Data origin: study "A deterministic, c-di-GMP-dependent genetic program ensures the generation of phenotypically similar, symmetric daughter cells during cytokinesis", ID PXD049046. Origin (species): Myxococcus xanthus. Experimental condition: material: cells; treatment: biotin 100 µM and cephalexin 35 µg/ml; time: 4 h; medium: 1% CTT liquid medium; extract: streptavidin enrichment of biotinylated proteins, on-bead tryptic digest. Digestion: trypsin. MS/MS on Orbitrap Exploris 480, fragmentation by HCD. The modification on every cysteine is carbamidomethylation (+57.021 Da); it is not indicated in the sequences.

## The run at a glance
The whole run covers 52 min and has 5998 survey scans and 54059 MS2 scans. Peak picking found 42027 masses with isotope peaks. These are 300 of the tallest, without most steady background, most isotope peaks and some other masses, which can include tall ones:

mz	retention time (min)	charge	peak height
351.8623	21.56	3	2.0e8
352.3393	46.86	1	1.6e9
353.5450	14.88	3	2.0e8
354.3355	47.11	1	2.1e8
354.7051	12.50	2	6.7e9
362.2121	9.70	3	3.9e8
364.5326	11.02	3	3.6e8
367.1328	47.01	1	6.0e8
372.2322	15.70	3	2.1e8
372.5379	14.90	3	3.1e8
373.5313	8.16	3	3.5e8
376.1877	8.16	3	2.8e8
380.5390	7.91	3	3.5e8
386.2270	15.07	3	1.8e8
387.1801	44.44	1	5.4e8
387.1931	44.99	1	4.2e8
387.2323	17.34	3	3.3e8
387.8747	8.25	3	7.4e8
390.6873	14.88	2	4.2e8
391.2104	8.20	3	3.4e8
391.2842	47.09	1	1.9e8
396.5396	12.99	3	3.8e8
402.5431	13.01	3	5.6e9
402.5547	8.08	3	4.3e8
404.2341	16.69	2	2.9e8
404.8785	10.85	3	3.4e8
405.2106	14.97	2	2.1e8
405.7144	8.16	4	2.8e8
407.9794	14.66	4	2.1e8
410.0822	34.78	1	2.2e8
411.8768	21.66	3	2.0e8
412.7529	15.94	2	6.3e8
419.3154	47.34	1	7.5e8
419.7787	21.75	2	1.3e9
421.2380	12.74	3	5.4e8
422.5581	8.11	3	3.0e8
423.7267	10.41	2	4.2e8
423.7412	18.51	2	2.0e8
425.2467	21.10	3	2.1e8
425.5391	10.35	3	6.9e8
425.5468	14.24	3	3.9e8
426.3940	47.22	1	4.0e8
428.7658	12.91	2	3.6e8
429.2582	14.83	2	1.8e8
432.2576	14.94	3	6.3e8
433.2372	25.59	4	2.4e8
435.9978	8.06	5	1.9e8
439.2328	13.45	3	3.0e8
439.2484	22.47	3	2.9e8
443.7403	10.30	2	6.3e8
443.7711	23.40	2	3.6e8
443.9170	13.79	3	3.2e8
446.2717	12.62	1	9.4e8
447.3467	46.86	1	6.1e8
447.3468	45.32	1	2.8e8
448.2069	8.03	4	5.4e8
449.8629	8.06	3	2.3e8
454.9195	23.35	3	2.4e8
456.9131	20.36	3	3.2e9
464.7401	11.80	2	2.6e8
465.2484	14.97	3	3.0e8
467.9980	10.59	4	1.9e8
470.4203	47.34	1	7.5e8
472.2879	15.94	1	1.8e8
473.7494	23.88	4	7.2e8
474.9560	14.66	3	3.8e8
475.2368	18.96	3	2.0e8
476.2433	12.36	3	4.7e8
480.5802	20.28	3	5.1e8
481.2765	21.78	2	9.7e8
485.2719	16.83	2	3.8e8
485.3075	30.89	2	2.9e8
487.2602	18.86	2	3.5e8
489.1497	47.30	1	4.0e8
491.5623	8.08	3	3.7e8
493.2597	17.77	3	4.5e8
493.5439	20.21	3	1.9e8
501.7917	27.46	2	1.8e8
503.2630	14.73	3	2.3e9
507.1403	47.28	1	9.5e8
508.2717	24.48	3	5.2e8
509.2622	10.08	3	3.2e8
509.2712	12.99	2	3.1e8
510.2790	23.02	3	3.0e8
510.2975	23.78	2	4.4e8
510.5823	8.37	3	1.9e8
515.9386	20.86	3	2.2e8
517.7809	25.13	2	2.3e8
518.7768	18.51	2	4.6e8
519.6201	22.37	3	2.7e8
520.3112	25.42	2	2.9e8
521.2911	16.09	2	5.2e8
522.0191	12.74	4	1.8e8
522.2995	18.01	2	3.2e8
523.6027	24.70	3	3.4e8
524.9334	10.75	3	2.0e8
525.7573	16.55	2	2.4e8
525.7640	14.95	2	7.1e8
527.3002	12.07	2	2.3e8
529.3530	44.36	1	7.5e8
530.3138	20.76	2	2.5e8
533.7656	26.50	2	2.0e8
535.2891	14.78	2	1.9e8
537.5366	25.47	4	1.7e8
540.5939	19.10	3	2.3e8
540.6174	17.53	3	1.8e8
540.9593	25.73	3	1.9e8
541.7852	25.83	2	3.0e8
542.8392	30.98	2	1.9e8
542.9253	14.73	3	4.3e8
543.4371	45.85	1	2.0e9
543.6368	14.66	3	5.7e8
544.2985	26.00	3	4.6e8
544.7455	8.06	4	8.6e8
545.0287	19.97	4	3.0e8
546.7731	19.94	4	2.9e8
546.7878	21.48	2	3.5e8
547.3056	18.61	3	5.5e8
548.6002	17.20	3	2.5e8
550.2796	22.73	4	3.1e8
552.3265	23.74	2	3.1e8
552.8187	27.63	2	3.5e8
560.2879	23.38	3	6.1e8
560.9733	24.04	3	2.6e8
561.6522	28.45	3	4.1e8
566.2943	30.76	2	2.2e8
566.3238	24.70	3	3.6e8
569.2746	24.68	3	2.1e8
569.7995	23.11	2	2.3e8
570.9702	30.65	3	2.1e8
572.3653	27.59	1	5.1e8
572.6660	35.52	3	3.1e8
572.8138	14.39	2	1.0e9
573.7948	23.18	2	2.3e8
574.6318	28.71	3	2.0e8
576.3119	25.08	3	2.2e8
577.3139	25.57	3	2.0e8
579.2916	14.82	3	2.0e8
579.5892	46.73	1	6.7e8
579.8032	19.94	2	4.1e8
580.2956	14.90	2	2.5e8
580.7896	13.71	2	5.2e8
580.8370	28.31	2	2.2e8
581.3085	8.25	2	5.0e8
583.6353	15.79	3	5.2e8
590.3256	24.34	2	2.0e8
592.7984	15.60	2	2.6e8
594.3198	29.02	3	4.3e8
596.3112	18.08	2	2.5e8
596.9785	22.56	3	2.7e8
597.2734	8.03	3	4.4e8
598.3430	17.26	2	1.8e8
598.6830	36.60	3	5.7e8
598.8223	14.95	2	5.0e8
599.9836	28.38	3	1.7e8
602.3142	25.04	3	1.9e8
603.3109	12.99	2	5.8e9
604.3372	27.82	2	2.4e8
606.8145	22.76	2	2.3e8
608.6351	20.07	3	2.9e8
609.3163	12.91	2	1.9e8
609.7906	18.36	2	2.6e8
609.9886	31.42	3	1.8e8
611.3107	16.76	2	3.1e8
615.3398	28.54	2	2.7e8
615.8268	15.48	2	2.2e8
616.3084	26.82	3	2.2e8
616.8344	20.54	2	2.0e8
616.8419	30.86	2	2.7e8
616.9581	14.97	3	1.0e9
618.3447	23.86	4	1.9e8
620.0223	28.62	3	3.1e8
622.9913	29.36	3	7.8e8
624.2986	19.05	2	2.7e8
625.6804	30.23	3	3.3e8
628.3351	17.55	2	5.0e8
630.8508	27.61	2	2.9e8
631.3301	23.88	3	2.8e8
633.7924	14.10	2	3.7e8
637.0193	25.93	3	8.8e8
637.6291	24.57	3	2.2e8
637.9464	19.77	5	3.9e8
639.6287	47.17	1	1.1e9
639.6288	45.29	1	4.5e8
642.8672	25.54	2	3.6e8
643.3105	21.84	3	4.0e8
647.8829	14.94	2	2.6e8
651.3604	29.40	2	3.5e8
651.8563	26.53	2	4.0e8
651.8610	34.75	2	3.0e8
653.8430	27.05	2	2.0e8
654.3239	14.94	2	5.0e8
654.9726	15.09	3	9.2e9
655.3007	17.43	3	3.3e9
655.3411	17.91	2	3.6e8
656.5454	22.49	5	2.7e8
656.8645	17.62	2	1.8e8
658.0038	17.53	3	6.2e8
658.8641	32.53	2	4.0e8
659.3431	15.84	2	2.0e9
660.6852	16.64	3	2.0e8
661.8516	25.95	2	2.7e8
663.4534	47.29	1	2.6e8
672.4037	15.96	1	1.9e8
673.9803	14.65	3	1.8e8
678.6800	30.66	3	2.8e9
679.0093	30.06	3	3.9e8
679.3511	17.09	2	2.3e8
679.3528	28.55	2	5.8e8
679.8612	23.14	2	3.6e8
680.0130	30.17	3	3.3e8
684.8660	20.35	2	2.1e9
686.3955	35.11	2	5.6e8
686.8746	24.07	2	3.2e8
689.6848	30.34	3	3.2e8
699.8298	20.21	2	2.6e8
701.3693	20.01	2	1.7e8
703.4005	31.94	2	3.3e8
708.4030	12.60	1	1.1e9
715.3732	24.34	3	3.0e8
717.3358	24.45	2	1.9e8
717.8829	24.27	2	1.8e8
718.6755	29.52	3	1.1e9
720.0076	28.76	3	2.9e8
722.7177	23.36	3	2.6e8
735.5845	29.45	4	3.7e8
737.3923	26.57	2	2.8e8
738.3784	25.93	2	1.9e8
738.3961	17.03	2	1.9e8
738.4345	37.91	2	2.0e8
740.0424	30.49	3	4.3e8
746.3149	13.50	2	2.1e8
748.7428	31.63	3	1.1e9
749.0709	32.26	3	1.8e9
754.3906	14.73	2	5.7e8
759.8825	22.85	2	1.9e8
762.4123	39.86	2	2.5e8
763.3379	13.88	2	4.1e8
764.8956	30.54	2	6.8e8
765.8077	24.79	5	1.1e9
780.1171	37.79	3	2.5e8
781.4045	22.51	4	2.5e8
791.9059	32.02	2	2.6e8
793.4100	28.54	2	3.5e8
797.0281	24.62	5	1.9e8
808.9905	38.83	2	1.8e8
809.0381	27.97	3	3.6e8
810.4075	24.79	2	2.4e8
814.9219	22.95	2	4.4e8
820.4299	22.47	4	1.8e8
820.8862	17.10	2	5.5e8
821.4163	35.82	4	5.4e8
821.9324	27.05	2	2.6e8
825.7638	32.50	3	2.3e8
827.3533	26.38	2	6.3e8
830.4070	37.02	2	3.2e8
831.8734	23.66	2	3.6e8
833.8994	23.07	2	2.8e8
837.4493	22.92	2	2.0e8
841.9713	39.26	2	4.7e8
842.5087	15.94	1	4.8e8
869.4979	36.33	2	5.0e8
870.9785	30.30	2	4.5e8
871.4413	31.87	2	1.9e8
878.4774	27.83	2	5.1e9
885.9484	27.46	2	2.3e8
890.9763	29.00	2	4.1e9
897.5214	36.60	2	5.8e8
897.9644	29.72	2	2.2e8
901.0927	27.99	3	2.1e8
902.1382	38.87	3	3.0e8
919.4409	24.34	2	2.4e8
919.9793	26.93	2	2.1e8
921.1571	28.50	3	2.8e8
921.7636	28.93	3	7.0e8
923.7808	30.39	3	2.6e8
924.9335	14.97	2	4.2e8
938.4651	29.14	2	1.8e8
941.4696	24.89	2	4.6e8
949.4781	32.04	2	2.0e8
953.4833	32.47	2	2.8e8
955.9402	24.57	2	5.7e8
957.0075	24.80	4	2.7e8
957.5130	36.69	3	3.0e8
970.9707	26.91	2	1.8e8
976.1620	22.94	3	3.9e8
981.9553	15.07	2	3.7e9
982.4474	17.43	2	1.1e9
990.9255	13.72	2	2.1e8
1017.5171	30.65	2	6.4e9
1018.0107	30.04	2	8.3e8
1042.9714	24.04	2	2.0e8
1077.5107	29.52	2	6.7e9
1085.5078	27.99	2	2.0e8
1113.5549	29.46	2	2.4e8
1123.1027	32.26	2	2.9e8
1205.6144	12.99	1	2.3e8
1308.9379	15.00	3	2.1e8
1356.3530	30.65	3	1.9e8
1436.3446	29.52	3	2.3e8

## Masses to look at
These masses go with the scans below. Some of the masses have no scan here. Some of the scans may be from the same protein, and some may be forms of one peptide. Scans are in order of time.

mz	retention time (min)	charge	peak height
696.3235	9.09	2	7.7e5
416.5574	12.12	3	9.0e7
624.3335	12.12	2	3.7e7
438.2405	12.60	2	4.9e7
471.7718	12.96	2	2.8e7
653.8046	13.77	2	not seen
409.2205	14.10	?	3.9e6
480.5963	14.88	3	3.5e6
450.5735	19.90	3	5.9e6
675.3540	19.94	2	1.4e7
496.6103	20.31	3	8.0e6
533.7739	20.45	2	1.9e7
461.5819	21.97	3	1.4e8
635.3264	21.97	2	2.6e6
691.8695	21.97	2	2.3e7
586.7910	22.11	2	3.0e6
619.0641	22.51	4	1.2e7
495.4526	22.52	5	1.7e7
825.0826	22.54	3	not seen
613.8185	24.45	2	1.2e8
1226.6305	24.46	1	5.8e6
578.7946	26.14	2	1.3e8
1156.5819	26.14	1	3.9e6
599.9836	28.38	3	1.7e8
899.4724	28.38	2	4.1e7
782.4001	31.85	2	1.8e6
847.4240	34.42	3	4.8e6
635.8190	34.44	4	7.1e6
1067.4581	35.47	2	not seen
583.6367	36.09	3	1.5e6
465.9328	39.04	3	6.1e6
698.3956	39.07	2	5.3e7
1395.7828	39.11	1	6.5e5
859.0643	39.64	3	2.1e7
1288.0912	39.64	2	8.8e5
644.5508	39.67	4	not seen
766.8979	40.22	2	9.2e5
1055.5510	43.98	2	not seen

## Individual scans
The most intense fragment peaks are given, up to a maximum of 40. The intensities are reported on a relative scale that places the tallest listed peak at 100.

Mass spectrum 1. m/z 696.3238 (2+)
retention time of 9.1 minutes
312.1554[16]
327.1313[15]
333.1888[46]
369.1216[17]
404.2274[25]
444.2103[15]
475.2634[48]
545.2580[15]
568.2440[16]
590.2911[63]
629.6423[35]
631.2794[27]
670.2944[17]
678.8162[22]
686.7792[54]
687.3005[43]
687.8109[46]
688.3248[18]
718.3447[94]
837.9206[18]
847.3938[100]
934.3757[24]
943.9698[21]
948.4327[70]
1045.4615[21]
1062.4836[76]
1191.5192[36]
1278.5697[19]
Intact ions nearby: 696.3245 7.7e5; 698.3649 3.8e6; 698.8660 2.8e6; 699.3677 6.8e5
Candidate: LSENTEQDAASAR, probability 0.99
Peak annotations: 312.1554 -> b3-H2O, 333.1888 -> y3, 404.2274 -> y4, 444.2103 -> b4, 475.2634 -> y5, 545.2580 -> b5, 590.2911 -> y6, 687.8109 -> precursor-NH3++, 718.3447 -> y7, 847.3938 -> y8, 948.4327 -> y9, 1045.4615 -> y10-NH3, 1062.4836 -> y10, 1191.5192 -> y11, 1278.5697 -> y12

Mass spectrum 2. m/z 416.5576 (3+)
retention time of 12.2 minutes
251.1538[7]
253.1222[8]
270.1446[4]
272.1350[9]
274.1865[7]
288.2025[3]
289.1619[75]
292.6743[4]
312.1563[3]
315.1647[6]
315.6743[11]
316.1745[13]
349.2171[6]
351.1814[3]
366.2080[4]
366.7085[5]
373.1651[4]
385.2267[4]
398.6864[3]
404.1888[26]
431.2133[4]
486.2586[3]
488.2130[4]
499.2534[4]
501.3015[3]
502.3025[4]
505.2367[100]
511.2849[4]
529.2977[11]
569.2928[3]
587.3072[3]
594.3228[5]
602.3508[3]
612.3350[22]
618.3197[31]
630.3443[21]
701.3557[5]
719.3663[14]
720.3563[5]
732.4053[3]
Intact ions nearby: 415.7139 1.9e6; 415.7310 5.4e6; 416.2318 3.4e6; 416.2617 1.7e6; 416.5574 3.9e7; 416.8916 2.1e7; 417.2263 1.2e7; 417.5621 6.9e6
Candidate: AKDTLTITDNR, probability 0.99
Peak annotations: 253.1222 -> y4++, 272.1350 -> y2-NH3, 289.1619 -> y2, 315.1647 -> b3, 315.6743 -> b6++, 351.1814 -> y6-H2O++, 404.1888 -> y3, 431.2133 -> int DTLT, 488.2130 -> y4-NH3, 501.3015 -> a5, 505.2367 -> y4, 511.2849 -> b5-H2O, 529.2977 -> b5, 602.3508 -> a6, 612.3350 -> b6-H2O, 618.3197 -> y5, 630.3443 -> b6, 701.3557 -> y6-H2O, 719.3663 -> y6

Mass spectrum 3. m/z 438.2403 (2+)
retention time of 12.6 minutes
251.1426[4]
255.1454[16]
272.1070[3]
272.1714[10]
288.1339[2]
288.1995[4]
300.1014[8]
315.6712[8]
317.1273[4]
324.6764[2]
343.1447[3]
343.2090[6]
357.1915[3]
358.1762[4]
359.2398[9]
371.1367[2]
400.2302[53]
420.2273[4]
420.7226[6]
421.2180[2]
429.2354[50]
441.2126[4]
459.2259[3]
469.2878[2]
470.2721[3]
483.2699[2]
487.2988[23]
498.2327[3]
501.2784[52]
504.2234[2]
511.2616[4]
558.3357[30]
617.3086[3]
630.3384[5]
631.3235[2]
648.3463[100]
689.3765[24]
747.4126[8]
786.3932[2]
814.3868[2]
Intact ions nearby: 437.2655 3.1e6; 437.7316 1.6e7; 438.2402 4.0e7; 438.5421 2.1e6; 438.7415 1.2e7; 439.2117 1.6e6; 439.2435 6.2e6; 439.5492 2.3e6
Candidate: QVFTGAPR, probability 0.99
Peak annotations: 251.1426 -> y5++, 255.1454 -> y2-NH3, 272.1714 -> y2, 315.6712 -> y6-H2O++, 324.6764 -> y6++, 343.2090 -> y3, 357.1915 -> b3-H2O, 358.1762 -> b3-NH3, 400.2302 -> y4, 429.2354 -> precursor-H2O++, 459.2259 -> b4-NH3, 483.2699 -> y5-H2O, 501.2784 -> y5, 630.3384 -> y6-H2O, 631.3235 -> y6-NH3, 648.3463 -> y6, 747.4126 -> y7
Another precursor seems to contribute: ANMAQAIR/2 at m/z 437.73, with 317.1273 -> b3, 359.2398 -> y3, 487.2988 -> y4, 558.3357 -> y5, 689.3765 -> y6

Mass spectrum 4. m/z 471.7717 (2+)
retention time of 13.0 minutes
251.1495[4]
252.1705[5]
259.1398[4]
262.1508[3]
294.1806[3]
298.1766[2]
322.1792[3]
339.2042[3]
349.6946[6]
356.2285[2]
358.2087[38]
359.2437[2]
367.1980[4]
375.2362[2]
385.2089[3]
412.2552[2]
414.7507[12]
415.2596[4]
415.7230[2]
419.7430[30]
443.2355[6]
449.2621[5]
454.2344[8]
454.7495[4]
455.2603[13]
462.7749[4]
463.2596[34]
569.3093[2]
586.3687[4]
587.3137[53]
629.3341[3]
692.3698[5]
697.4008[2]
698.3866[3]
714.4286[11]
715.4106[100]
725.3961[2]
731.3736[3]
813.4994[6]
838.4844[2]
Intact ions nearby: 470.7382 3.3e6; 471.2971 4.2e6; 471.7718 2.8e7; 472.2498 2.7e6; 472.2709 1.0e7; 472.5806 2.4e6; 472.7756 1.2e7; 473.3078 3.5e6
Candidate: NIKDPLSR, probability 0.99
Peak annotations: 262.1508 -> y2, 298.1766 -> int PLS, 339.2042 -> b3-NH3, 349.6946 -> y6-NH3++, 356.2285 -> b3, 358.2087 -> y6++, 375.2362 -> y3, 414.7507 -> y7++, 454.2344 -> b4-NH3, 455.2603 -> y4-NH3, 463.2596 -> precursor-NH3++, 569.3093 -> y5-H2O, 587.3137 -> y5, 697.4008 -> y6-H2O, 698.3866 -> y6-NH3, 715.4106 -> y6

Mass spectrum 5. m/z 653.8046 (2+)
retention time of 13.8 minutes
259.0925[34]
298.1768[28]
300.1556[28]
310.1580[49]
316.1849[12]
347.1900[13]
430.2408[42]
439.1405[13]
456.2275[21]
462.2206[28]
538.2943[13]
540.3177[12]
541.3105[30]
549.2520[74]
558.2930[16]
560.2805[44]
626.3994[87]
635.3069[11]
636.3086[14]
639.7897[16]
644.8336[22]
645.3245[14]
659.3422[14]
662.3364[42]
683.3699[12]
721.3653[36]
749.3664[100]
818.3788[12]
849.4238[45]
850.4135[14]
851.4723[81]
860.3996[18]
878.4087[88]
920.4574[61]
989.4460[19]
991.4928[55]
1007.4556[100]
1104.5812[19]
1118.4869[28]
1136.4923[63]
Candidate: GLEEESLSDEAK, probability 0.99
Peak annotations: 259.0925 -> int EE, 300.1556 -> b3, 347.1900 -> y3, 462.2206 -> y4, 549.2520 -> y5, 662.3364 -> y6, 749.3664 -> y7, 860.3996 -> y8-H2O, 878.4087 -> y8, 989.4460 -> y9-H2O, 1007.4556 -> y9, 1118.4869 -> y10-H2O, 1136.4923 -> y10

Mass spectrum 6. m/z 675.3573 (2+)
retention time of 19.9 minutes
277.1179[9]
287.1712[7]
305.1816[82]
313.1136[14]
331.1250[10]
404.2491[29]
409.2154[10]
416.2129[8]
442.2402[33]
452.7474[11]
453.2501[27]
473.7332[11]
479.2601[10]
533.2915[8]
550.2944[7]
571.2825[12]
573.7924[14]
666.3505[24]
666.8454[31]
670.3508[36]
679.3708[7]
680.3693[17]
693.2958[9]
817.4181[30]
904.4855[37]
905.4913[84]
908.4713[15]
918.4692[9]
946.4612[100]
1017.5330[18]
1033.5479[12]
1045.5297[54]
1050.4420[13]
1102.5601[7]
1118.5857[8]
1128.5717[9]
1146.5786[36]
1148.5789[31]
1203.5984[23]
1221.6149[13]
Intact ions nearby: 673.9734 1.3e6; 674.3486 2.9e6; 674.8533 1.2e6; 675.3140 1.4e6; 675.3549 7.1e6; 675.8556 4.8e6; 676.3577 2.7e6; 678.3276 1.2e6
Candidate: RVADEVFEVTGK, probability 0.99
Peak annotations: 277.1179 -> int FE, 287.1712 -> y3-H2O, 305.1816 -> y3, 404.2491 -> y4, 409.2154 -> b7++, 442.2402 -> b4, 473.7332 -> b8++, 533.2915 -> y5, 571.2825 -> b5, 573.7924 -> b10++, 666.3505 -> precursor-H2O++, 666.8454 -> precursor-NH3++, 670.3508 -> b6, 817.4181 -> b7, 908.4713 -> y8, 918.4692 -> a8, 946.4612 -> b8, 1017.5330 -> a9, 1045.5297 -> b9, 1118.5857 -> a10, 1128.5717 -> b10-H2O, 1146.5786 -> b10, 1203.5984 -> b11

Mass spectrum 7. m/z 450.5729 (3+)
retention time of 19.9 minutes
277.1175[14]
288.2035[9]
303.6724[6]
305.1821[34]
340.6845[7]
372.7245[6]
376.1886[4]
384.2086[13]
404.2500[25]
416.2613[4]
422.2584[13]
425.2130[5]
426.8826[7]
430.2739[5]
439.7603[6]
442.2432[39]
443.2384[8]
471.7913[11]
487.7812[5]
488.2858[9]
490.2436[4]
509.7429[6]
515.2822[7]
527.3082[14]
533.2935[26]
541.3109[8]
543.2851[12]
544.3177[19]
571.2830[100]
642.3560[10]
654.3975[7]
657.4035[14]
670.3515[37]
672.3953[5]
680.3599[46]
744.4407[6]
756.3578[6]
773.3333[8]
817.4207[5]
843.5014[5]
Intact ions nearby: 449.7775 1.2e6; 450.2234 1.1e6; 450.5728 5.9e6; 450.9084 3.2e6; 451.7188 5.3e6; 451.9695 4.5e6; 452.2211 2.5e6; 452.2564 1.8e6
Same neutral mass as scan 6, at another charge and at about the same time. Recurring here: that scan's b4, b5, b6, b7, y3, y4 and y5.
Candidate: RVADEVFEVTGK, probability 0.99
Peak annotations: 277.1175 -> int FE, 305.1821 -> y3, 340.6845 -> y6++, 376.1886 -> int EVF, 404.2500 -> y4, 425.2130 -> b4-NH3, 442.2432 -> b4, 515.2822 -> y5-H2O, 533.2935 -> y5, 543.2851 -> a5, 571.2830 -> b5, 642.3560 -> a6, 670.3515 -> b6, 680.3599 -> y6, 817.4207 -> b7

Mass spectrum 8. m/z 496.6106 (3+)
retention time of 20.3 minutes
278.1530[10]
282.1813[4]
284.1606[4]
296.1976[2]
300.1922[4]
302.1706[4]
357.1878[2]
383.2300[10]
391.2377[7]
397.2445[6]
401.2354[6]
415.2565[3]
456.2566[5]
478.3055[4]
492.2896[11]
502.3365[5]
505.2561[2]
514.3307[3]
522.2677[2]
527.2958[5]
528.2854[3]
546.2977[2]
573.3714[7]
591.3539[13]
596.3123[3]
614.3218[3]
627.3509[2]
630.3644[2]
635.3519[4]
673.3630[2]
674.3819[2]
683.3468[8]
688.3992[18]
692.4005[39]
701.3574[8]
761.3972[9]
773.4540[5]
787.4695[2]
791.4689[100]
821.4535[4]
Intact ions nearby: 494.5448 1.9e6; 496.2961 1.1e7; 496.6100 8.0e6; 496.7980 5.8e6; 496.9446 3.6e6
Candidate: RAEVASSVDATLLR, probability 0.99
Peak annotations: 357.1878 -> b3, 456.2566 -> b4, 502.3365 -> y4, 527.2958 -> b5, 573.3714 -> y5, 596.3123 -> b6-H2O, 614.3218 -> b6, 673.3630 -> a7, 683.3468 -> b7-H2O, 688.3992 -> y6, 701.3574 -> b7, 787.4695 -> y7
Another precursor seems to contribute: TVVTVTIMK/2 at m/z 496.30, with 278.1530 -> y2, 300.1922 -> b3, 391.2377 -> y3, 591.3539 -> y5, 692.4005 -> y6, 791.4689 -> y7

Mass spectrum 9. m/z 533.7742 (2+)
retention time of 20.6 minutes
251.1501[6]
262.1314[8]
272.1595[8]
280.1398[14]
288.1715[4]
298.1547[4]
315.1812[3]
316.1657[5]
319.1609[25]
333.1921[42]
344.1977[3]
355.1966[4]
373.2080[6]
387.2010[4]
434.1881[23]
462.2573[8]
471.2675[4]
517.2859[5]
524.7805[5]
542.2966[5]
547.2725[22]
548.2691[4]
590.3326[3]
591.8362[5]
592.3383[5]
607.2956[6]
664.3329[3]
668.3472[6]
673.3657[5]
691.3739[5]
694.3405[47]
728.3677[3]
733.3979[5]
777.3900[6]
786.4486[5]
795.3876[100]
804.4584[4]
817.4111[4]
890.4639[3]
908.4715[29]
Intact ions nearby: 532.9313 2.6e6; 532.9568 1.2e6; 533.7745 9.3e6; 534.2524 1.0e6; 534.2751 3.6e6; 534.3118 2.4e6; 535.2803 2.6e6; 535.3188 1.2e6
Candidate: SAITFIDGDK, probability 0.99
Peak annotations: 272.1595 -> b3, 319.1609 -> y3, 355.1966 -> b4-H2O, 373.2080 -> b4, 434.1881 -> y4, 547.2725 -> y5, 694.3405 -> y6, 795.3876 -> y7, 890.4639 -> y8-H2O, 908.4715 -> y8

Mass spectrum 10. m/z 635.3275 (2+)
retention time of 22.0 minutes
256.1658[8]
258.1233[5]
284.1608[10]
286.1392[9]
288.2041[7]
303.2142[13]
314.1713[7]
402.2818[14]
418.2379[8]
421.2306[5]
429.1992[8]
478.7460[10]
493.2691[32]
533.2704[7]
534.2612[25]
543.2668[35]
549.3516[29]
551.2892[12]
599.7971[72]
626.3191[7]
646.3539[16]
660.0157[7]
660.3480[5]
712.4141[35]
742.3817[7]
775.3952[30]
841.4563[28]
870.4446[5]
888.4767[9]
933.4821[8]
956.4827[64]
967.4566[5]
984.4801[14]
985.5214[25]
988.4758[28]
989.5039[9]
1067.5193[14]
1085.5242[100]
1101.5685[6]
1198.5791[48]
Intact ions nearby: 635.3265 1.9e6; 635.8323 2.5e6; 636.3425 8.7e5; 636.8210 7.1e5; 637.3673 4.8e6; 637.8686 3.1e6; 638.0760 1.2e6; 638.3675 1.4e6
Candidate: ALEDEYFVKR, probability 0.99
Peak annotations: 303.2142 -> y2, 314.1713 -> b3, 402.2818 -> y3, 421.2306 -> y6++, 429.1992 -> b4, 478.7460 -> y7++, 534.2612 -> y8-H2O++, 543.2668 -> y8++, 549.3516 -> y4, 626.3191 -> precursor-H2O++, 712.4141 -> y5, 841.4563 -> y6, 956.4827 -> y7, 1067.5193 -> y8-H2O, 1085.5242 -> y8

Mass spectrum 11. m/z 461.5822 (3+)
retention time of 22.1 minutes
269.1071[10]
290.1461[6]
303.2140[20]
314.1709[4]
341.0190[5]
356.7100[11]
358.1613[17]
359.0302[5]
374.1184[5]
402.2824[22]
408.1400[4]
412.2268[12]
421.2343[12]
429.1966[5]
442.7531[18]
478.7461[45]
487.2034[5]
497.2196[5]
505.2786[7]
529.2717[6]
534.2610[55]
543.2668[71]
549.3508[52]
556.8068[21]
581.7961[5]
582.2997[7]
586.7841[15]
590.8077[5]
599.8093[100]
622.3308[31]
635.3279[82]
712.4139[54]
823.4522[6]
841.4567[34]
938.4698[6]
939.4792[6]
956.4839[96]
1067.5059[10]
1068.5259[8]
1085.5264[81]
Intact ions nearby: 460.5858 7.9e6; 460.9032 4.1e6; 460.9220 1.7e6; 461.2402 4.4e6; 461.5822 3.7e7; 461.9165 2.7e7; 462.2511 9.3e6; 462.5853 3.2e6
Against scan 10, this peptide measures about 113.08 Da heavier. The two peak together, so the shorter may have broken off the longer in the ion source. The peaks in common include that scan's y4, y5, y6, y6++, y7, y7++, y8 and y8++.
Candidate: IALEDEYFVKR, probability 0.99
Peak annotations: 303.2140 -> y2, 314.1709 -> int ALE, 356.7100 -> y5++, 358.1613 -> int LED, 374.1184 -> int EDE, 402.2824 -> y3, 408.1400 -> int DEY, 412.2268 -> y6-H2O++, 421.2343 -> y6++, 429.1966 -> int ALED, 478.7461 -> y7++, 487.2034 -> int LEDE, 534.2610 -> y8-H2O++, 543.2668 -> y8++, 549.3508 -> y4, 590.8077 -> y9-H2O++, 599.8093 -> y9++, 635.3279 -> y10++, 712.4139 -> y5, 823.4522 -> y6-H2O, 841.4567 -> y6, 938.4698 -> y7-H2O, 939.4792 -> y7-H2O 13C, 956.4839 -> y7, 1067.5059 -> y8-H2O, 1085.5264 -> y8

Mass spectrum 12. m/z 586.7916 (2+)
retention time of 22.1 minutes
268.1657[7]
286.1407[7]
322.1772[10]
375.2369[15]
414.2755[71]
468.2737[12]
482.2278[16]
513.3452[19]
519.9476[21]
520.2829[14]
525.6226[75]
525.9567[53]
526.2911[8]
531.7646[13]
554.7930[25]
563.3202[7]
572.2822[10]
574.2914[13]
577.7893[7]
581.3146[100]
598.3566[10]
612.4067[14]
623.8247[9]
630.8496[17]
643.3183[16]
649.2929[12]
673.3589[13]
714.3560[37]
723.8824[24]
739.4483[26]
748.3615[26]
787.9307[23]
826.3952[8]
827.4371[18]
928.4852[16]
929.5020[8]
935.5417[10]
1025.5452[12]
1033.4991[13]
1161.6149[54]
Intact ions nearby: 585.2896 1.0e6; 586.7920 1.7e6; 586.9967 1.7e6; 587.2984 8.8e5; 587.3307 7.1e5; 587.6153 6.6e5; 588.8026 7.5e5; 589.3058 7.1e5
Candidate: M(+15.99)PTIAAFSYR, probability 0.99
Peak annotations: 554.7930 -> precursor-CH4SO++, 572.2822 -> y4, 577.7893 -> precursor-H2O++, 643.3183 -> y5, 714.3560 -> y6, 748.3615 -> b7, 827.4371 -> y7, 928.4852 -> y8, 1025.5452 -> y9

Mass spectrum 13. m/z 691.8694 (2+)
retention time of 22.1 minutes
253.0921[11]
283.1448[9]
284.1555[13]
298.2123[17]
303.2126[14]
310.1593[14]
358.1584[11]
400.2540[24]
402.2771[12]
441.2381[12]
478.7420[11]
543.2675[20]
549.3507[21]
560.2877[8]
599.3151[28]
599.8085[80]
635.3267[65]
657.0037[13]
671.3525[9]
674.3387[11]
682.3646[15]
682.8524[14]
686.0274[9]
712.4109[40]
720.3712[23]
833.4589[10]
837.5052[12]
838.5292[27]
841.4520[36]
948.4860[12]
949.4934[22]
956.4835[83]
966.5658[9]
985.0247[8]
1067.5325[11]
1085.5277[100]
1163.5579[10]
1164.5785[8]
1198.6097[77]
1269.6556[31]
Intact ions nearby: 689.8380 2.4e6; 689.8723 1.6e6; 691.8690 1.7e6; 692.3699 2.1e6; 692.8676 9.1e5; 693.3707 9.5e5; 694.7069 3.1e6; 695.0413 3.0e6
Same neutral mass as scan 11, at another charge and at about the same time. Recurring here: that scan's y5, y6, y7, y7++, y8, y8++, y9++ and y10++.
Candidate: IALEDEYFVKR, probability 0.99
Peak annotations: 298.2123 -> b3, 303.2126 -> y2, 358.1584 -> int LED, 402.2771 -> y3, 478.7420 -> y7++, 543.2675 -> y8++, 549.3507 -> y4, 599.8085 -> y9++, 635.3267 -> y10++, 712.4109 -> y5, 841.4520 -> y6, 956.4835 -> y7, 1085.5277 -> y8, 1198.6097 -> y9, 1269.6556 -> y10

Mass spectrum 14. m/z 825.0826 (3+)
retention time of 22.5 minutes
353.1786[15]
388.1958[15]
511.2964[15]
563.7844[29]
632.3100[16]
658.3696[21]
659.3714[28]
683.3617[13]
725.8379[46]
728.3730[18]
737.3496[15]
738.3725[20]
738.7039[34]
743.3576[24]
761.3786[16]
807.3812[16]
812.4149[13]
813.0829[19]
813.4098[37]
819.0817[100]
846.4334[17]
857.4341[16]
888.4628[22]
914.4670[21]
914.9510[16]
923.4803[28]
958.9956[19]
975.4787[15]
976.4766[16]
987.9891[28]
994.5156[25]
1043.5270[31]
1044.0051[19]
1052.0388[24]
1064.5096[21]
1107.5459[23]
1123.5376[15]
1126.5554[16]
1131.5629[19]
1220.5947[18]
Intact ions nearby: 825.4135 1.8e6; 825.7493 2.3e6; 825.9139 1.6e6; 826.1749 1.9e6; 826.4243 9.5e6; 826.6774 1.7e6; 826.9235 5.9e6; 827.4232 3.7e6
Candidate: ELQQFNHLVTHHTYVHENVK, probability 0.90
Peak annotations: 353.1786 -> b3-H2O, 563.7844 -> y9++, 632.3100 -> y10++, 819.0817 -> precursor-H2O+++, 857.4341 -> y14++, 888.4628 -> y7, 914.4670 -> y15++, 987.9891 -> y16++, 1043.5270 -> y17-NH3++, 1052.0388 -> y17++, 1107.5459 -> y18-NH3++, 1126.5554 -> y9

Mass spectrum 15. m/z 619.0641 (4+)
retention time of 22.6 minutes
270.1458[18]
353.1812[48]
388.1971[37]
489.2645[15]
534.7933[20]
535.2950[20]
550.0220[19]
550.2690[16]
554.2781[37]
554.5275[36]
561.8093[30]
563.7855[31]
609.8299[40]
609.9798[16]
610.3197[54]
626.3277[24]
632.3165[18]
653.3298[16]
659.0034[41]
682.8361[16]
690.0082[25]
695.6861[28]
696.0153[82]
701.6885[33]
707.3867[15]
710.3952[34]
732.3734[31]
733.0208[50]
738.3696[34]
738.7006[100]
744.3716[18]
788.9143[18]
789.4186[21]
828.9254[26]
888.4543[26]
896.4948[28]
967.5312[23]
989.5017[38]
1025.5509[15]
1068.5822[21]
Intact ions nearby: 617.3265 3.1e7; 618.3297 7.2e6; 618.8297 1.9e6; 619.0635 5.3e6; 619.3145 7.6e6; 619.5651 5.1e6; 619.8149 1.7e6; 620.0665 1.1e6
Same neutral mass as scan 14, at another charge and at about the same time. Shared peaks include scan 14's y7, y9++ and y10++.
Candidate: ELQQFNHLVTHHTYVHENVK, probability 0.99
Peak annotations: 353.1812 -> b3-H2O, 489.2645 -> y4, 563.7855 -> y9++, 609.9798 -> y15+++, 626.3277 -> y5, 632.3165 -> y10++, 659.0034 -> y16+++, 682.8361 -> y11++, 701.6885 -> y17+++, 707.3867 -> y6-H2O, 732.3734 -> y12++, 744.3716 -> y18+++, 788.9143 -> y13++, 789.4186 -> y13++ 13C, 888.4543 -> y7, 989.5017 -> y8

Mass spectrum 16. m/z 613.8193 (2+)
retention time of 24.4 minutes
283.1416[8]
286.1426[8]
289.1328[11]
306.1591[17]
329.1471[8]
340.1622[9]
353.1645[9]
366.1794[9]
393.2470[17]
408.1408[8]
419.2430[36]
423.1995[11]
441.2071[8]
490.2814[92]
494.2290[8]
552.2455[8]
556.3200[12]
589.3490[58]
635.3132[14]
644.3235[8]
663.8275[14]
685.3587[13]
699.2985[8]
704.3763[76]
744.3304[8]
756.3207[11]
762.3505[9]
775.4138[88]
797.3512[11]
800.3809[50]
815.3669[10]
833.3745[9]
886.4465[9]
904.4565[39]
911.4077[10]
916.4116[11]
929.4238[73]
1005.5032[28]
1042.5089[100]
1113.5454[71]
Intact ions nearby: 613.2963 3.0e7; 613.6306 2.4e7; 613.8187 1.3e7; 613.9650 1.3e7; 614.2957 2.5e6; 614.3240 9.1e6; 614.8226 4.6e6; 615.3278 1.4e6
Compared with scan 13, this peptide measures about 156.10 Da lighter. Shifted by that mass: that scan's y4 to 393.2470 (y3 here), y6 to 685.3587 (y5 here), y7 to 800.3809 (y6 here), y8 to 929.4238 (y7 here), y9 to 1042.5089 (y8 here).
Candidate: IALEDEYFVK, probability 0.99
Peak annotations: 393.2470 -> y3, 408.1408 -> int DEY, 685.3587 -> y5, 800.3809 -> y6, 911.4077 -> y7-H2O, 929.4238 -> y7, 1042.5089 -> y8, 1113.5454 -> y9
Another precursor seems to contribute: TSTGFGPGGATEADVALMR/3 at m/z 613.30, with 306.1591 -> y2, 419.2430 -> y3, 490.2814 -> y4, 589.3490 -> y5, 704.3763 -> y6, 775.4138 -> y7, 833.3745 -> b10, 904.4565 -> y8, 1005.5032 -> y9

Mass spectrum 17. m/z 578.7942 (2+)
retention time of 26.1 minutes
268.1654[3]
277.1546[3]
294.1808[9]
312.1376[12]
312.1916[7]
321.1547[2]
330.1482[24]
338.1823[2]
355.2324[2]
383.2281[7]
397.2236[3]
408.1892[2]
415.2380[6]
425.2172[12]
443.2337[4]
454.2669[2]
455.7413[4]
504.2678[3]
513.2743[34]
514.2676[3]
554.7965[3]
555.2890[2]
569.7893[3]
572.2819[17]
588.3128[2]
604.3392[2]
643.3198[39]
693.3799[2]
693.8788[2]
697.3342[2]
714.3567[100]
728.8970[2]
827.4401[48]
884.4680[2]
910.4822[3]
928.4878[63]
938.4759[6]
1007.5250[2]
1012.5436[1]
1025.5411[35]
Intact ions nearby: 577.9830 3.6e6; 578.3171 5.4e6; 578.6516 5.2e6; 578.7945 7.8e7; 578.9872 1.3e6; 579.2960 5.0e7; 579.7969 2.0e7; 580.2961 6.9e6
Against scan 12, this peptide measures about 15.99 Da lighter. Shared peaks include scan 12's y4, y5, y6, y7, y8 and y9.
Candidate: MPTIAAFSYR, probability 0.99
Peak annotations: 294.1808 -> int PTI-H2O, 312.1376 -> b3-H2O, 312.1916 -> int PTI, 321.1547 -> y2-NH3, 330.1482 -> b3, 338.1823 -> y2, 383.2281 -> int PTIA, 408.1892 -> y3-NH3, 415.2380 -> a4, 425.2172 -> y3, 443.2337 -> b4, 454.2669 -> int PTIAA, 455.7413 -> y8-H2O++, 504.2678 -> y9-H2O++, 513.2743 -> y9++, 514.2676 -> b5, 569.7893 -> precursor-H2O++, 572.2819 -> y4, 643.3198 -> y5, 697.3342 -> y6-NH3, 714.3567 -> y6, 827.4401 -> y7, 910.4822 -> y8-H2O, 928.4878 -> y8, 1007.5250 -> y9-H2O, 1025.5411 -> y9

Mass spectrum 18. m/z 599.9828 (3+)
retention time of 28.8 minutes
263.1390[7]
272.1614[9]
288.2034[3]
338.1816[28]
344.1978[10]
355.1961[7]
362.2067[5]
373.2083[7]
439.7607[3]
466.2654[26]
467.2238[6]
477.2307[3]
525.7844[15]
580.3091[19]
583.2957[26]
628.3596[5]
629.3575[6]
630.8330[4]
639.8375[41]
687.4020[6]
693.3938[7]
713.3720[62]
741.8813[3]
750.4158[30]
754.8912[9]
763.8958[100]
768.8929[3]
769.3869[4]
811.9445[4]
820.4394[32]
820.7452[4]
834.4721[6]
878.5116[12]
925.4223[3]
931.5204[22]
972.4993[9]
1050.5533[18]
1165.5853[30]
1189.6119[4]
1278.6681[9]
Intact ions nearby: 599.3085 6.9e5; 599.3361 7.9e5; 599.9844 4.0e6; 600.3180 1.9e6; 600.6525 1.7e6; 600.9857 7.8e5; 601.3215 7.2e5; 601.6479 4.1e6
Relative to scan 9, this peptide measures about 731.39 Da heavier. Shared peaks include scan 9's b3 and b4. Shifted by that mass: that scan's y3 to 1050.5533 (y9 here), y4 to 1165.5853 (y10 here), y5 to 1278.6681 (y11 here).
Candidate: SAITFIDGDKGILEYR, probability 0.99
Peak annotations: 272.1614 -> b3, 338.1816 -> y2, 344.1978 -> int ITF-H2O, 355.1961 -> b4-H2O, 362.2067 -> int ITF, 373.2083 -> b4, 439.7607 -> y7++, 467.2238 -> y3, 477.2307 -> int TFID, 525.7844 -> y9++, 580.3091 -> y4, 583.2957 -> y10++, 630.8330 -> y11-H2O++, 639.8375 -> y11++, 693.3938 -> y5, 713.3720 -> y12++, 750.4158 -> y6, 754.8912 -> y13-H2O++, 763.8958 -> y13++, 820.4394 -> y14++, 878.5116 -> y7, 1050.5533 -> y9, 1165.5853 -> y10, 1278.6681 -> y11

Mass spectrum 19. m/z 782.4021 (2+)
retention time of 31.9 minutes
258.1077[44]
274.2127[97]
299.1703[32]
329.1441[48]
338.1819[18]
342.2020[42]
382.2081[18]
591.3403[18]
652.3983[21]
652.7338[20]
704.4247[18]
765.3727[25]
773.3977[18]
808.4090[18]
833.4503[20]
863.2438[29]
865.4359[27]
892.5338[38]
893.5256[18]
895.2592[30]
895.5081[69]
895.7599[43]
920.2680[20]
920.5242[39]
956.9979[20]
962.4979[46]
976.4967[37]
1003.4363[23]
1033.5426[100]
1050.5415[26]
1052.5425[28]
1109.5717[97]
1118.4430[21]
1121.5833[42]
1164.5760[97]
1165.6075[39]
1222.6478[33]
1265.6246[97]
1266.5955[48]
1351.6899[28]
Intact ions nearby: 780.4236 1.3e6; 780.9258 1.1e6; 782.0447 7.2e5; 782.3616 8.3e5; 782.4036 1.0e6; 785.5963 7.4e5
Candidate: ANLTMAEELTELTK, probability 0.99
Peak annotations: 299.1703 -> b3, 382.2081 -> b4-H2O, 591.3403 -> y5, 704.4247 -> y6, 773.3977 -> precursor-H2O++, 833.4503 -> y7, 962.4979 -> y8, 1033.5426 -> y9, 1164.5760 -> y10, 1265.6246 -> y11
Another precursor seems to contribute: DAAAIAEIDGVVSFGK/2 at m/z 781.90, with 258.1077 -> b3, 329.1441 -> b4, 1050.5415 -> y10, 1121.5833 -> y11

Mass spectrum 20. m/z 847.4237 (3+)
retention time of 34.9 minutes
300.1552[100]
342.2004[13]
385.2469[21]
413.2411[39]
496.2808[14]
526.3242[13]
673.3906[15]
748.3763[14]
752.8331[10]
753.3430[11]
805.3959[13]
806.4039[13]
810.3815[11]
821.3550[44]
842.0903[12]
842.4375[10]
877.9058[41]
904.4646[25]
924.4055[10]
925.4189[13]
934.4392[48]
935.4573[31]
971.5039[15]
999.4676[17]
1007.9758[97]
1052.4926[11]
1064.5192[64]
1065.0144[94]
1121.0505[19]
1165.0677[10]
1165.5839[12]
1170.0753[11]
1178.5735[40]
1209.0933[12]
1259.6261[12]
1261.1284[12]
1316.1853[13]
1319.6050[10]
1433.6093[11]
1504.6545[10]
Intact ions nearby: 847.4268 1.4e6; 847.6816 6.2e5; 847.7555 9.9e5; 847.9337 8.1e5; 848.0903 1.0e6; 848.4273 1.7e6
Candidate: ALDILFILHADHEQNCSTTSVR, probability 0.99
Peak annotations: 300.1552 -> b3, 342.2004 -> int LDI, 385.2469 -> a4, 413.2411 -> b4, 526.3242 -> b5, 673.3906 -> b6, 752.8331 -> y13++, 810.3815 -> y7, 821.3550 -> y14++, 877.9058 -> y15++, 924.4055 -> y8, 934.4392 -> y16++, 999.4676 -> y17-NH3++, 1007.9758 -> y17++, 1052.4926 -> y9, 1064.5192 -> y18++, 1065.0144 -> y18++ 13C, 1121.0505 -> y19++, 1170.0753 -> y20-NH3++, 1178.5735 -> y20++, 1433.6093 -> y12, 1504.6545 -> y13

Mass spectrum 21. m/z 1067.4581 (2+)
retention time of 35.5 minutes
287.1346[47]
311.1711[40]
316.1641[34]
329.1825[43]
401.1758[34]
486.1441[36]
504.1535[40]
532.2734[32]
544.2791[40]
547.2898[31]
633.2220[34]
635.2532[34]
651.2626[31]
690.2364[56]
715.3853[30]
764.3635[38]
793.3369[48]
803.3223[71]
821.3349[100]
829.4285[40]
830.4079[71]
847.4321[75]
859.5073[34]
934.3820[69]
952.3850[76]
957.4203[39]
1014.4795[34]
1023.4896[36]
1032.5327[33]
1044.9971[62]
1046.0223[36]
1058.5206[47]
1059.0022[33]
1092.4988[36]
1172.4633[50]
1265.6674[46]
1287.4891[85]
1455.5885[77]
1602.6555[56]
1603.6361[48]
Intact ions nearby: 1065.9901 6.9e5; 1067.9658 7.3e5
Candidate: TGDDDFGLMGYDPAFLNTAN, probability 0.90
Peak annotations: 287.1346 -> y3-H2O, 311.1711 -> int LNT-H2O, 329.1825 -> int LNT, 401.1758 -> y4-H2O, 486.1441 -> b5-H2O, 504.1535 -> b5, 532.2734 -> y5, 633.2220 -> b6-H2O, 690.2364 -> b7-H2O, 793.3369 -> a8, 803.3223 -> b8-H2O, 821.3349 -> b8, 829.4285 -> y8-H2O, 830.4079 -> y8-NH3, 847.4321 -> y8, 952.3850 -> b9, 1172.4633 -> b11, 1287.4891 -> b12, 1455.5885 -> b14, 1602.6555 -> b15

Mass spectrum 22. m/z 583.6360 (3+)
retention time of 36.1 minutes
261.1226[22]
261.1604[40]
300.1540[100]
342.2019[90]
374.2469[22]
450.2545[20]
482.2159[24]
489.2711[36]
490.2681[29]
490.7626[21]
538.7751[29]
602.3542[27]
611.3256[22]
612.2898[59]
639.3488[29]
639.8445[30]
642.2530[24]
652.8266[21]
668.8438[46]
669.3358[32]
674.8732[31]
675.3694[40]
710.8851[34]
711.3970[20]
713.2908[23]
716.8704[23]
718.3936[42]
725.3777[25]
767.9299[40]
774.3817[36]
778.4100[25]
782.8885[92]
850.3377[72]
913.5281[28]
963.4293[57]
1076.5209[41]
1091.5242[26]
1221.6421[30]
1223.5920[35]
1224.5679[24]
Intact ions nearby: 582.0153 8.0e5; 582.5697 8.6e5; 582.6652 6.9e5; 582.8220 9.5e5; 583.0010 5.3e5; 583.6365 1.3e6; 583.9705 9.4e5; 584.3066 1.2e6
Against scan 20, the neutral mass is about 791.36 Da lighter. Recurring here: that scan's b3. Shifted by that mass, divided by the ion's charge: that scan's y9 to 261.1226 (y2 here), y12 to 642.2530 (y5 here), y13 to 713.2908 (y6 here), y15++ to 482.2159 (y8++ here), y17++ to 612.2898 (y10++ here).
Candidate: ALDILFILHADHEQN, probability 0.99
Peak annotations: 261.1226 -> y2, 261.1604 -> int LF, 300.1540 -> b3, 342.2019 -> int LDI, 374.2469 -> int ILF, 482.2159 -> y8++, 489.2711 -> int DILF, 612.2898 -> y10++, 642.2530 -> y5, 668.8438 -> y11++, 713.2908 -> y6, 716.8704 -> y12-NH3++, 725.3777 -> y12++, 774.3817 -> y13-NH3++, 782.8885 -> y13++, 850.3377 -> y7, 963.4293 -> y8, 1076.5209 -> y9, 1223.5920 -> y10

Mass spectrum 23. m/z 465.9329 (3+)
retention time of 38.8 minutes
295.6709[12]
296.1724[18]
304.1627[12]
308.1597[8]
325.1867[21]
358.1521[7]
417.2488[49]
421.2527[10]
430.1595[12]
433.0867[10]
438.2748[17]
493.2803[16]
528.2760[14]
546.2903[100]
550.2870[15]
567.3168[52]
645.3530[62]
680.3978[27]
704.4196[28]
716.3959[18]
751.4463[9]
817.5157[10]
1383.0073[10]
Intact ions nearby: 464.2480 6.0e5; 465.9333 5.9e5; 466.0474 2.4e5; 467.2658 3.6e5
Candidate: NPLLEIAVELER, probability 0.99
Peak annotations: 304.1627 -> y2, 308.1597 -> b3-NH3, 325.1867 -> b3, 417.2488 -> y3, 421.2527 -> b4-NH3, 438.2748 -> b4, 528.2760 -> y4-H2O, 546.2903 -> y4, 550.2870 -> b5-NH3, 567.3168 -> b5, 645.3530 -> y5, 680.3978 -> b6, 716.3959 -> y6, 751.4463 -> b7

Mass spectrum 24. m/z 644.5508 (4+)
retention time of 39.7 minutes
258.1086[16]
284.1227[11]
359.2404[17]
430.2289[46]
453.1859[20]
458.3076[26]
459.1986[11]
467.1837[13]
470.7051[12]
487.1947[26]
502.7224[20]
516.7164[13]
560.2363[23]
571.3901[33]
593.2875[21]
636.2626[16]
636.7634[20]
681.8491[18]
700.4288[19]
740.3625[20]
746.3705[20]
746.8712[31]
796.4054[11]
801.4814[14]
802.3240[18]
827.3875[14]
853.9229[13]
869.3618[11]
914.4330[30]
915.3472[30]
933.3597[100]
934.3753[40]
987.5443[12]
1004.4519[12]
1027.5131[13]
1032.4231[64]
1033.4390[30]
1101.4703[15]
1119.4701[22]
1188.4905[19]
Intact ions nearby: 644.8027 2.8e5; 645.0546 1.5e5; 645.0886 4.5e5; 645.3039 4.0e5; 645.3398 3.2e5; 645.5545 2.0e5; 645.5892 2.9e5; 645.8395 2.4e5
Candidate: YDAHPMSMVSSTVAALSSFYPDAK, probability 0.90
Peak annotations: 284.1227 -> int PDA, 430.2289 -> y4, 459.1986 -> a4, 467.1837 -> b8++, 487.1947 -> b4, 516.7164 -> b9++, 560.2363 -> b10++, 593.2875 -> y5, 740.3625 -> y6, 802.3240 -> b7, 827.3875 -> y7, 914.4330 -> y8, 915.3472 -> b8-H2O, 933.3597 -> b8, 1027.5131 -> y9, 1032.4231 -> b9, 1101.4703 -> b10-H2O, 1119.4701 -> b10, 1188.4905 -> b11-H2O
Another precursor seems to contribute: SKFTAPHFAFVEEVDATELVALR/4 at m/z 645.09, with 359.2404 -> y3, 458.3076 -> y4, 571.3901 -> y5, 801.4814 -> y7, 987.5443 -> y9

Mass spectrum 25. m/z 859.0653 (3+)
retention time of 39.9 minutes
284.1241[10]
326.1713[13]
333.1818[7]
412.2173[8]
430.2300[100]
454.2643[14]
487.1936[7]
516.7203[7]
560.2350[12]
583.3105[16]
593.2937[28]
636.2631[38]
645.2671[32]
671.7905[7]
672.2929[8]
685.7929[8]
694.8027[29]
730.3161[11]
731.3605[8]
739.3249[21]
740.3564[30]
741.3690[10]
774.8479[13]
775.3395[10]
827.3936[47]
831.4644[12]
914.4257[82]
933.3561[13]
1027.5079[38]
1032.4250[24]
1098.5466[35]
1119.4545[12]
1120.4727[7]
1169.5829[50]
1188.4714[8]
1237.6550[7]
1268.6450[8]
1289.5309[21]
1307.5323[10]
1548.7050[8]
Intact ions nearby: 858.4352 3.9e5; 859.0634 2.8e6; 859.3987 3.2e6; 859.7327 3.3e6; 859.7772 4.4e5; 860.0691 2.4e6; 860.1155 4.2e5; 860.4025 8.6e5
The same neutral mass as scan 24, in a different charge state and at about the same time. Shared peaks include scan 24's b10, b10++, y4, y5, y6, y7, y8 and y9.
Candidate: YDAHPMSMVSSTVAALSSFYPDAK, probability 0.99
Peak annotations: 284.1241 -> int PDA, 333.1818 -> y3, 412.2173 -> y4-H2O, 430.2300 -> y4, 487.1936 -> b4, 516.7203 -> b9++, 560.2350 -> b10++, 593.2937 -> y5, 645.2671 -> b12-H2O++, 694.8027 -> b13-H2O++, 730.3161 -> b14-H2O++, 739.3249 -> b14++, 740.3564 -> y6, 774.8479 -> b15++, 827.3936 -> y7, 914.4257 -> y8, 933.3561 -> b8, 1027.5079 -> y9, 1032.4250 -> b9, 1098.5466 -> y10, 1119.4545 -> b10, 1169.5829 -> y11, 1188.4714 -> b11-H2O, 1268.6450 -> y12, 1289.5309 -> b12-H2O, 1307.5323 -> b12, 1548.7050 -> b15

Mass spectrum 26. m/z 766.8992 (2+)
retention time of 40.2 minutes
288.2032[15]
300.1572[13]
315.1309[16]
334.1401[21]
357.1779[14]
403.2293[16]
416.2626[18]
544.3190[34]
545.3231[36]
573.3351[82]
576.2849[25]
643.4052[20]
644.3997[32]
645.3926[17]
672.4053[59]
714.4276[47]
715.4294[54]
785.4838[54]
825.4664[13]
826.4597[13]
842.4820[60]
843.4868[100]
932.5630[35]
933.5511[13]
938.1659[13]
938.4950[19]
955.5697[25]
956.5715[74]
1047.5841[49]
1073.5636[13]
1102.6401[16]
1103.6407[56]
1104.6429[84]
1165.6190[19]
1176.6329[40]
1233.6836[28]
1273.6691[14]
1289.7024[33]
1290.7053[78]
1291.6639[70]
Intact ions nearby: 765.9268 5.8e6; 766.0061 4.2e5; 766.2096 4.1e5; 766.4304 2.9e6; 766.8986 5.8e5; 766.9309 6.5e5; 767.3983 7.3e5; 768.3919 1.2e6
Candidate: GALDEDFLVGLLDR, probability 0.99
Peak annotations: 300.1572 -> int ALD, 357.1779 -> b4, 403.2293 -> y3, 573.3351 -> y5, 672.4053 -> y6, 785.4838 -> y7, 932.5630 -> y8, 1047.5841 -> y9, 1176.6329 -> y10, 1291.6639 -> y11

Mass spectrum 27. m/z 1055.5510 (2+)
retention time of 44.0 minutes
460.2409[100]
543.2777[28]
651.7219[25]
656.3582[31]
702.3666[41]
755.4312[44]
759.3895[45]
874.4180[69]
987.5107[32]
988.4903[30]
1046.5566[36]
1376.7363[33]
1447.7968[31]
Candidate: SSFLEVAYLLLN(+0.98)GELPSEK, probability 0.90
Peak annotations: 460.2409 -> y4, 702.3666 -> y6, 759.3895 -> y7, 874.4180 -> y8, 987.5107 -> y9, 1046.5566 -> precursor-H2O++, 1376.7363 -> y12

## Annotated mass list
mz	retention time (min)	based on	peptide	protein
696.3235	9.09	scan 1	LSENTEQDAASAR	SEC-C motif domain protein (Q1D0Y3)
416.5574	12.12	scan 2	AKDTLTITDNR	Citrate synthase (A0A7Y4IEF4)
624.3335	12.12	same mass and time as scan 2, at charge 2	AKDTLTITDNR	Citrate synthase (A0A7Y4IEF4)
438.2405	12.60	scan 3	QVFTGAPR	Citrate synthase (A0A7Y4IEF4)
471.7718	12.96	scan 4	NIKDPLSR	Citrate synthase (A0A7Y4IEF4)
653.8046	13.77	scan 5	GLEEESLSDEAK	SEC-C motif domain protein (Q1D0Y3)
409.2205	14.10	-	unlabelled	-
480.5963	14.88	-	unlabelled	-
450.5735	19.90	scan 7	RVADEVFEVTGK	Citrate synthase (A0A7Y4IEF4)
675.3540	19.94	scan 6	RVADEVFEVTGK	Citrate synthase (A0A7Y4IEF4)
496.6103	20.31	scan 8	RAEVASSVDATLLR	C4-type zinc ribbon domain-containing protein (A0A7Y4IQY7)
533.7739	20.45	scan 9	SAITFIDGDK	Citrate synthase (A0A7Y4IEF4)
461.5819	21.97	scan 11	IALEDEYFVKR	Citrate synthase (A0A7Y4IEF4)
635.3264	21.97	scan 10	ALEDEYFVKR	Citrate synthase (A0A7Y4IEF4)
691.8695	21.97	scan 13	IALEDEYFVKR	Citrate synthase (A0A7Y4IEF4)
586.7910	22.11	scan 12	M(+15.99)PTIAAFSYR	Citrate synthase (A0A7Y4IEF4)
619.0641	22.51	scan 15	ELQQFNHLVTHHTYVHENVK	Citrate synthase (A0A7Y4IEF4)
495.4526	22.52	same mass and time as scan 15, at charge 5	ELQQFNHLVTHHTYVHENVK	Citrate synthase (A0A7Y4IEF4)
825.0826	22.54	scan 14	ELQQFNHLVTHHTYVHENVK	Citrate synthase (A0A7Y4IEF4)
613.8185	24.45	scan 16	IALEDEYFVK	Citrate synthase (A0A7Y4IEF4)
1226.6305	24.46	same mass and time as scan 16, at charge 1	IALEDEYFVK	Citrate synthase (A0A7Y4IEF4)
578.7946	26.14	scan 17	MPTIAAFSYR	Citrate synthase (A0A7Y4IEF4)
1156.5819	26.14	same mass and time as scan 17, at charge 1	MPTIAAFSYR	Citrate synthase (A0A7Y4IEF4)
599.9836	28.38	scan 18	SAITFIDGDKGILEYR	Citrate synthase (A0A7Y4IEF4)
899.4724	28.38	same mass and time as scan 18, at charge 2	SAITFIDGDKGILEYR	Citrate synthase (A0A7Y4IEF4)
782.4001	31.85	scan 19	ANLTMAEELTELTK	C4-type zinc ribbon domain-containing protein (A0A7Y4IQY7)
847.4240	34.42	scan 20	ALDILFILHADHEQNCSTTSVR	Citrate synthase (A0A7Y4IEF4)
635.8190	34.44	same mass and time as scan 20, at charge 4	ALDILFILHADHEQNCSTTSVR	Citrate synthase (A0A7Y4IEF4)
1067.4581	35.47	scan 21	TGDDDFGLMGYDPAFLNTAN	Citrate synthase (A0A7Y4IEF4)
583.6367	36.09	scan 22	ALDILFILHADHEQN	Citrate synthase (A0A7Y4IEF4)
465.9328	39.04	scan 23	NPLLEIAVELER	Citrate synthase (A0A7Y4IEF4)
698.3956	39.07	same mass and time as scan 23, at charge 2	NPLLEIAVELER	Citrate synthase (A0A7Y4IEF4)
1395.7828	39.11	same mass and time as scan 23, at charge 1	NPLLEIAVELER	Citrate synthase (A0A7Y4IEF4)
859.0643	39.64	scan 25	YDAHPMSMVSSTVAALSSFYPDAK	Citrate synthase (A0A7Y4IEF4)
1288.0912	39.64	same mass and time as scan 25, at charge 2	YDAHPMSMVSSTVAALSSFYPDAK	Citrate synthase (A0A7Y4IEF4)
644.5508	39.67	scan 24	YDAHPMSMVSSTVAALSSFYPDAK	Citrate synthase (A0A7Y4IEF4)
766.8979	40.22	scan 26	GALDEDFLVGLLDR	SEC-C motif domain protein (Q1D0Y3)
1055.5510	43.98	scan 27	SSFLEVAYLLLN(+0.98)GELPSEK	Citrate synthase (A0A7Y4IEF4)

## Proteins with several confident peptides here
- Scans 1, 5 and 26: 3 peptides of SEC-C motif domain protein (MXAN_5551, Q1D0Y3). These scans cover residues 109-121, 214-225 and 321-334 of its 441 residues.
- Scans 2, 3, 4, 6, 7, 9, 10, 11, 12, 13, 14, 15, 16, 17, 18, 20, 21, 22, 23, 24, 25 and 27: 17 peptides of Citrate synthase (HNV28_02075, A0A7Y4IEF4). These scans cover residues 2-12, 36-55, 58-73, 84-122, 130-161, 172-181, 222-243, 324-358 and 414-421 of its 433 residues.
- Scans 8 and 19: 2 peptides of C4-type zinc ribbon domain-containing protein (HNV28_36560, A0A7Y4IQY7). These scans cover residues 103-116 and 164-177 of its 243 residues.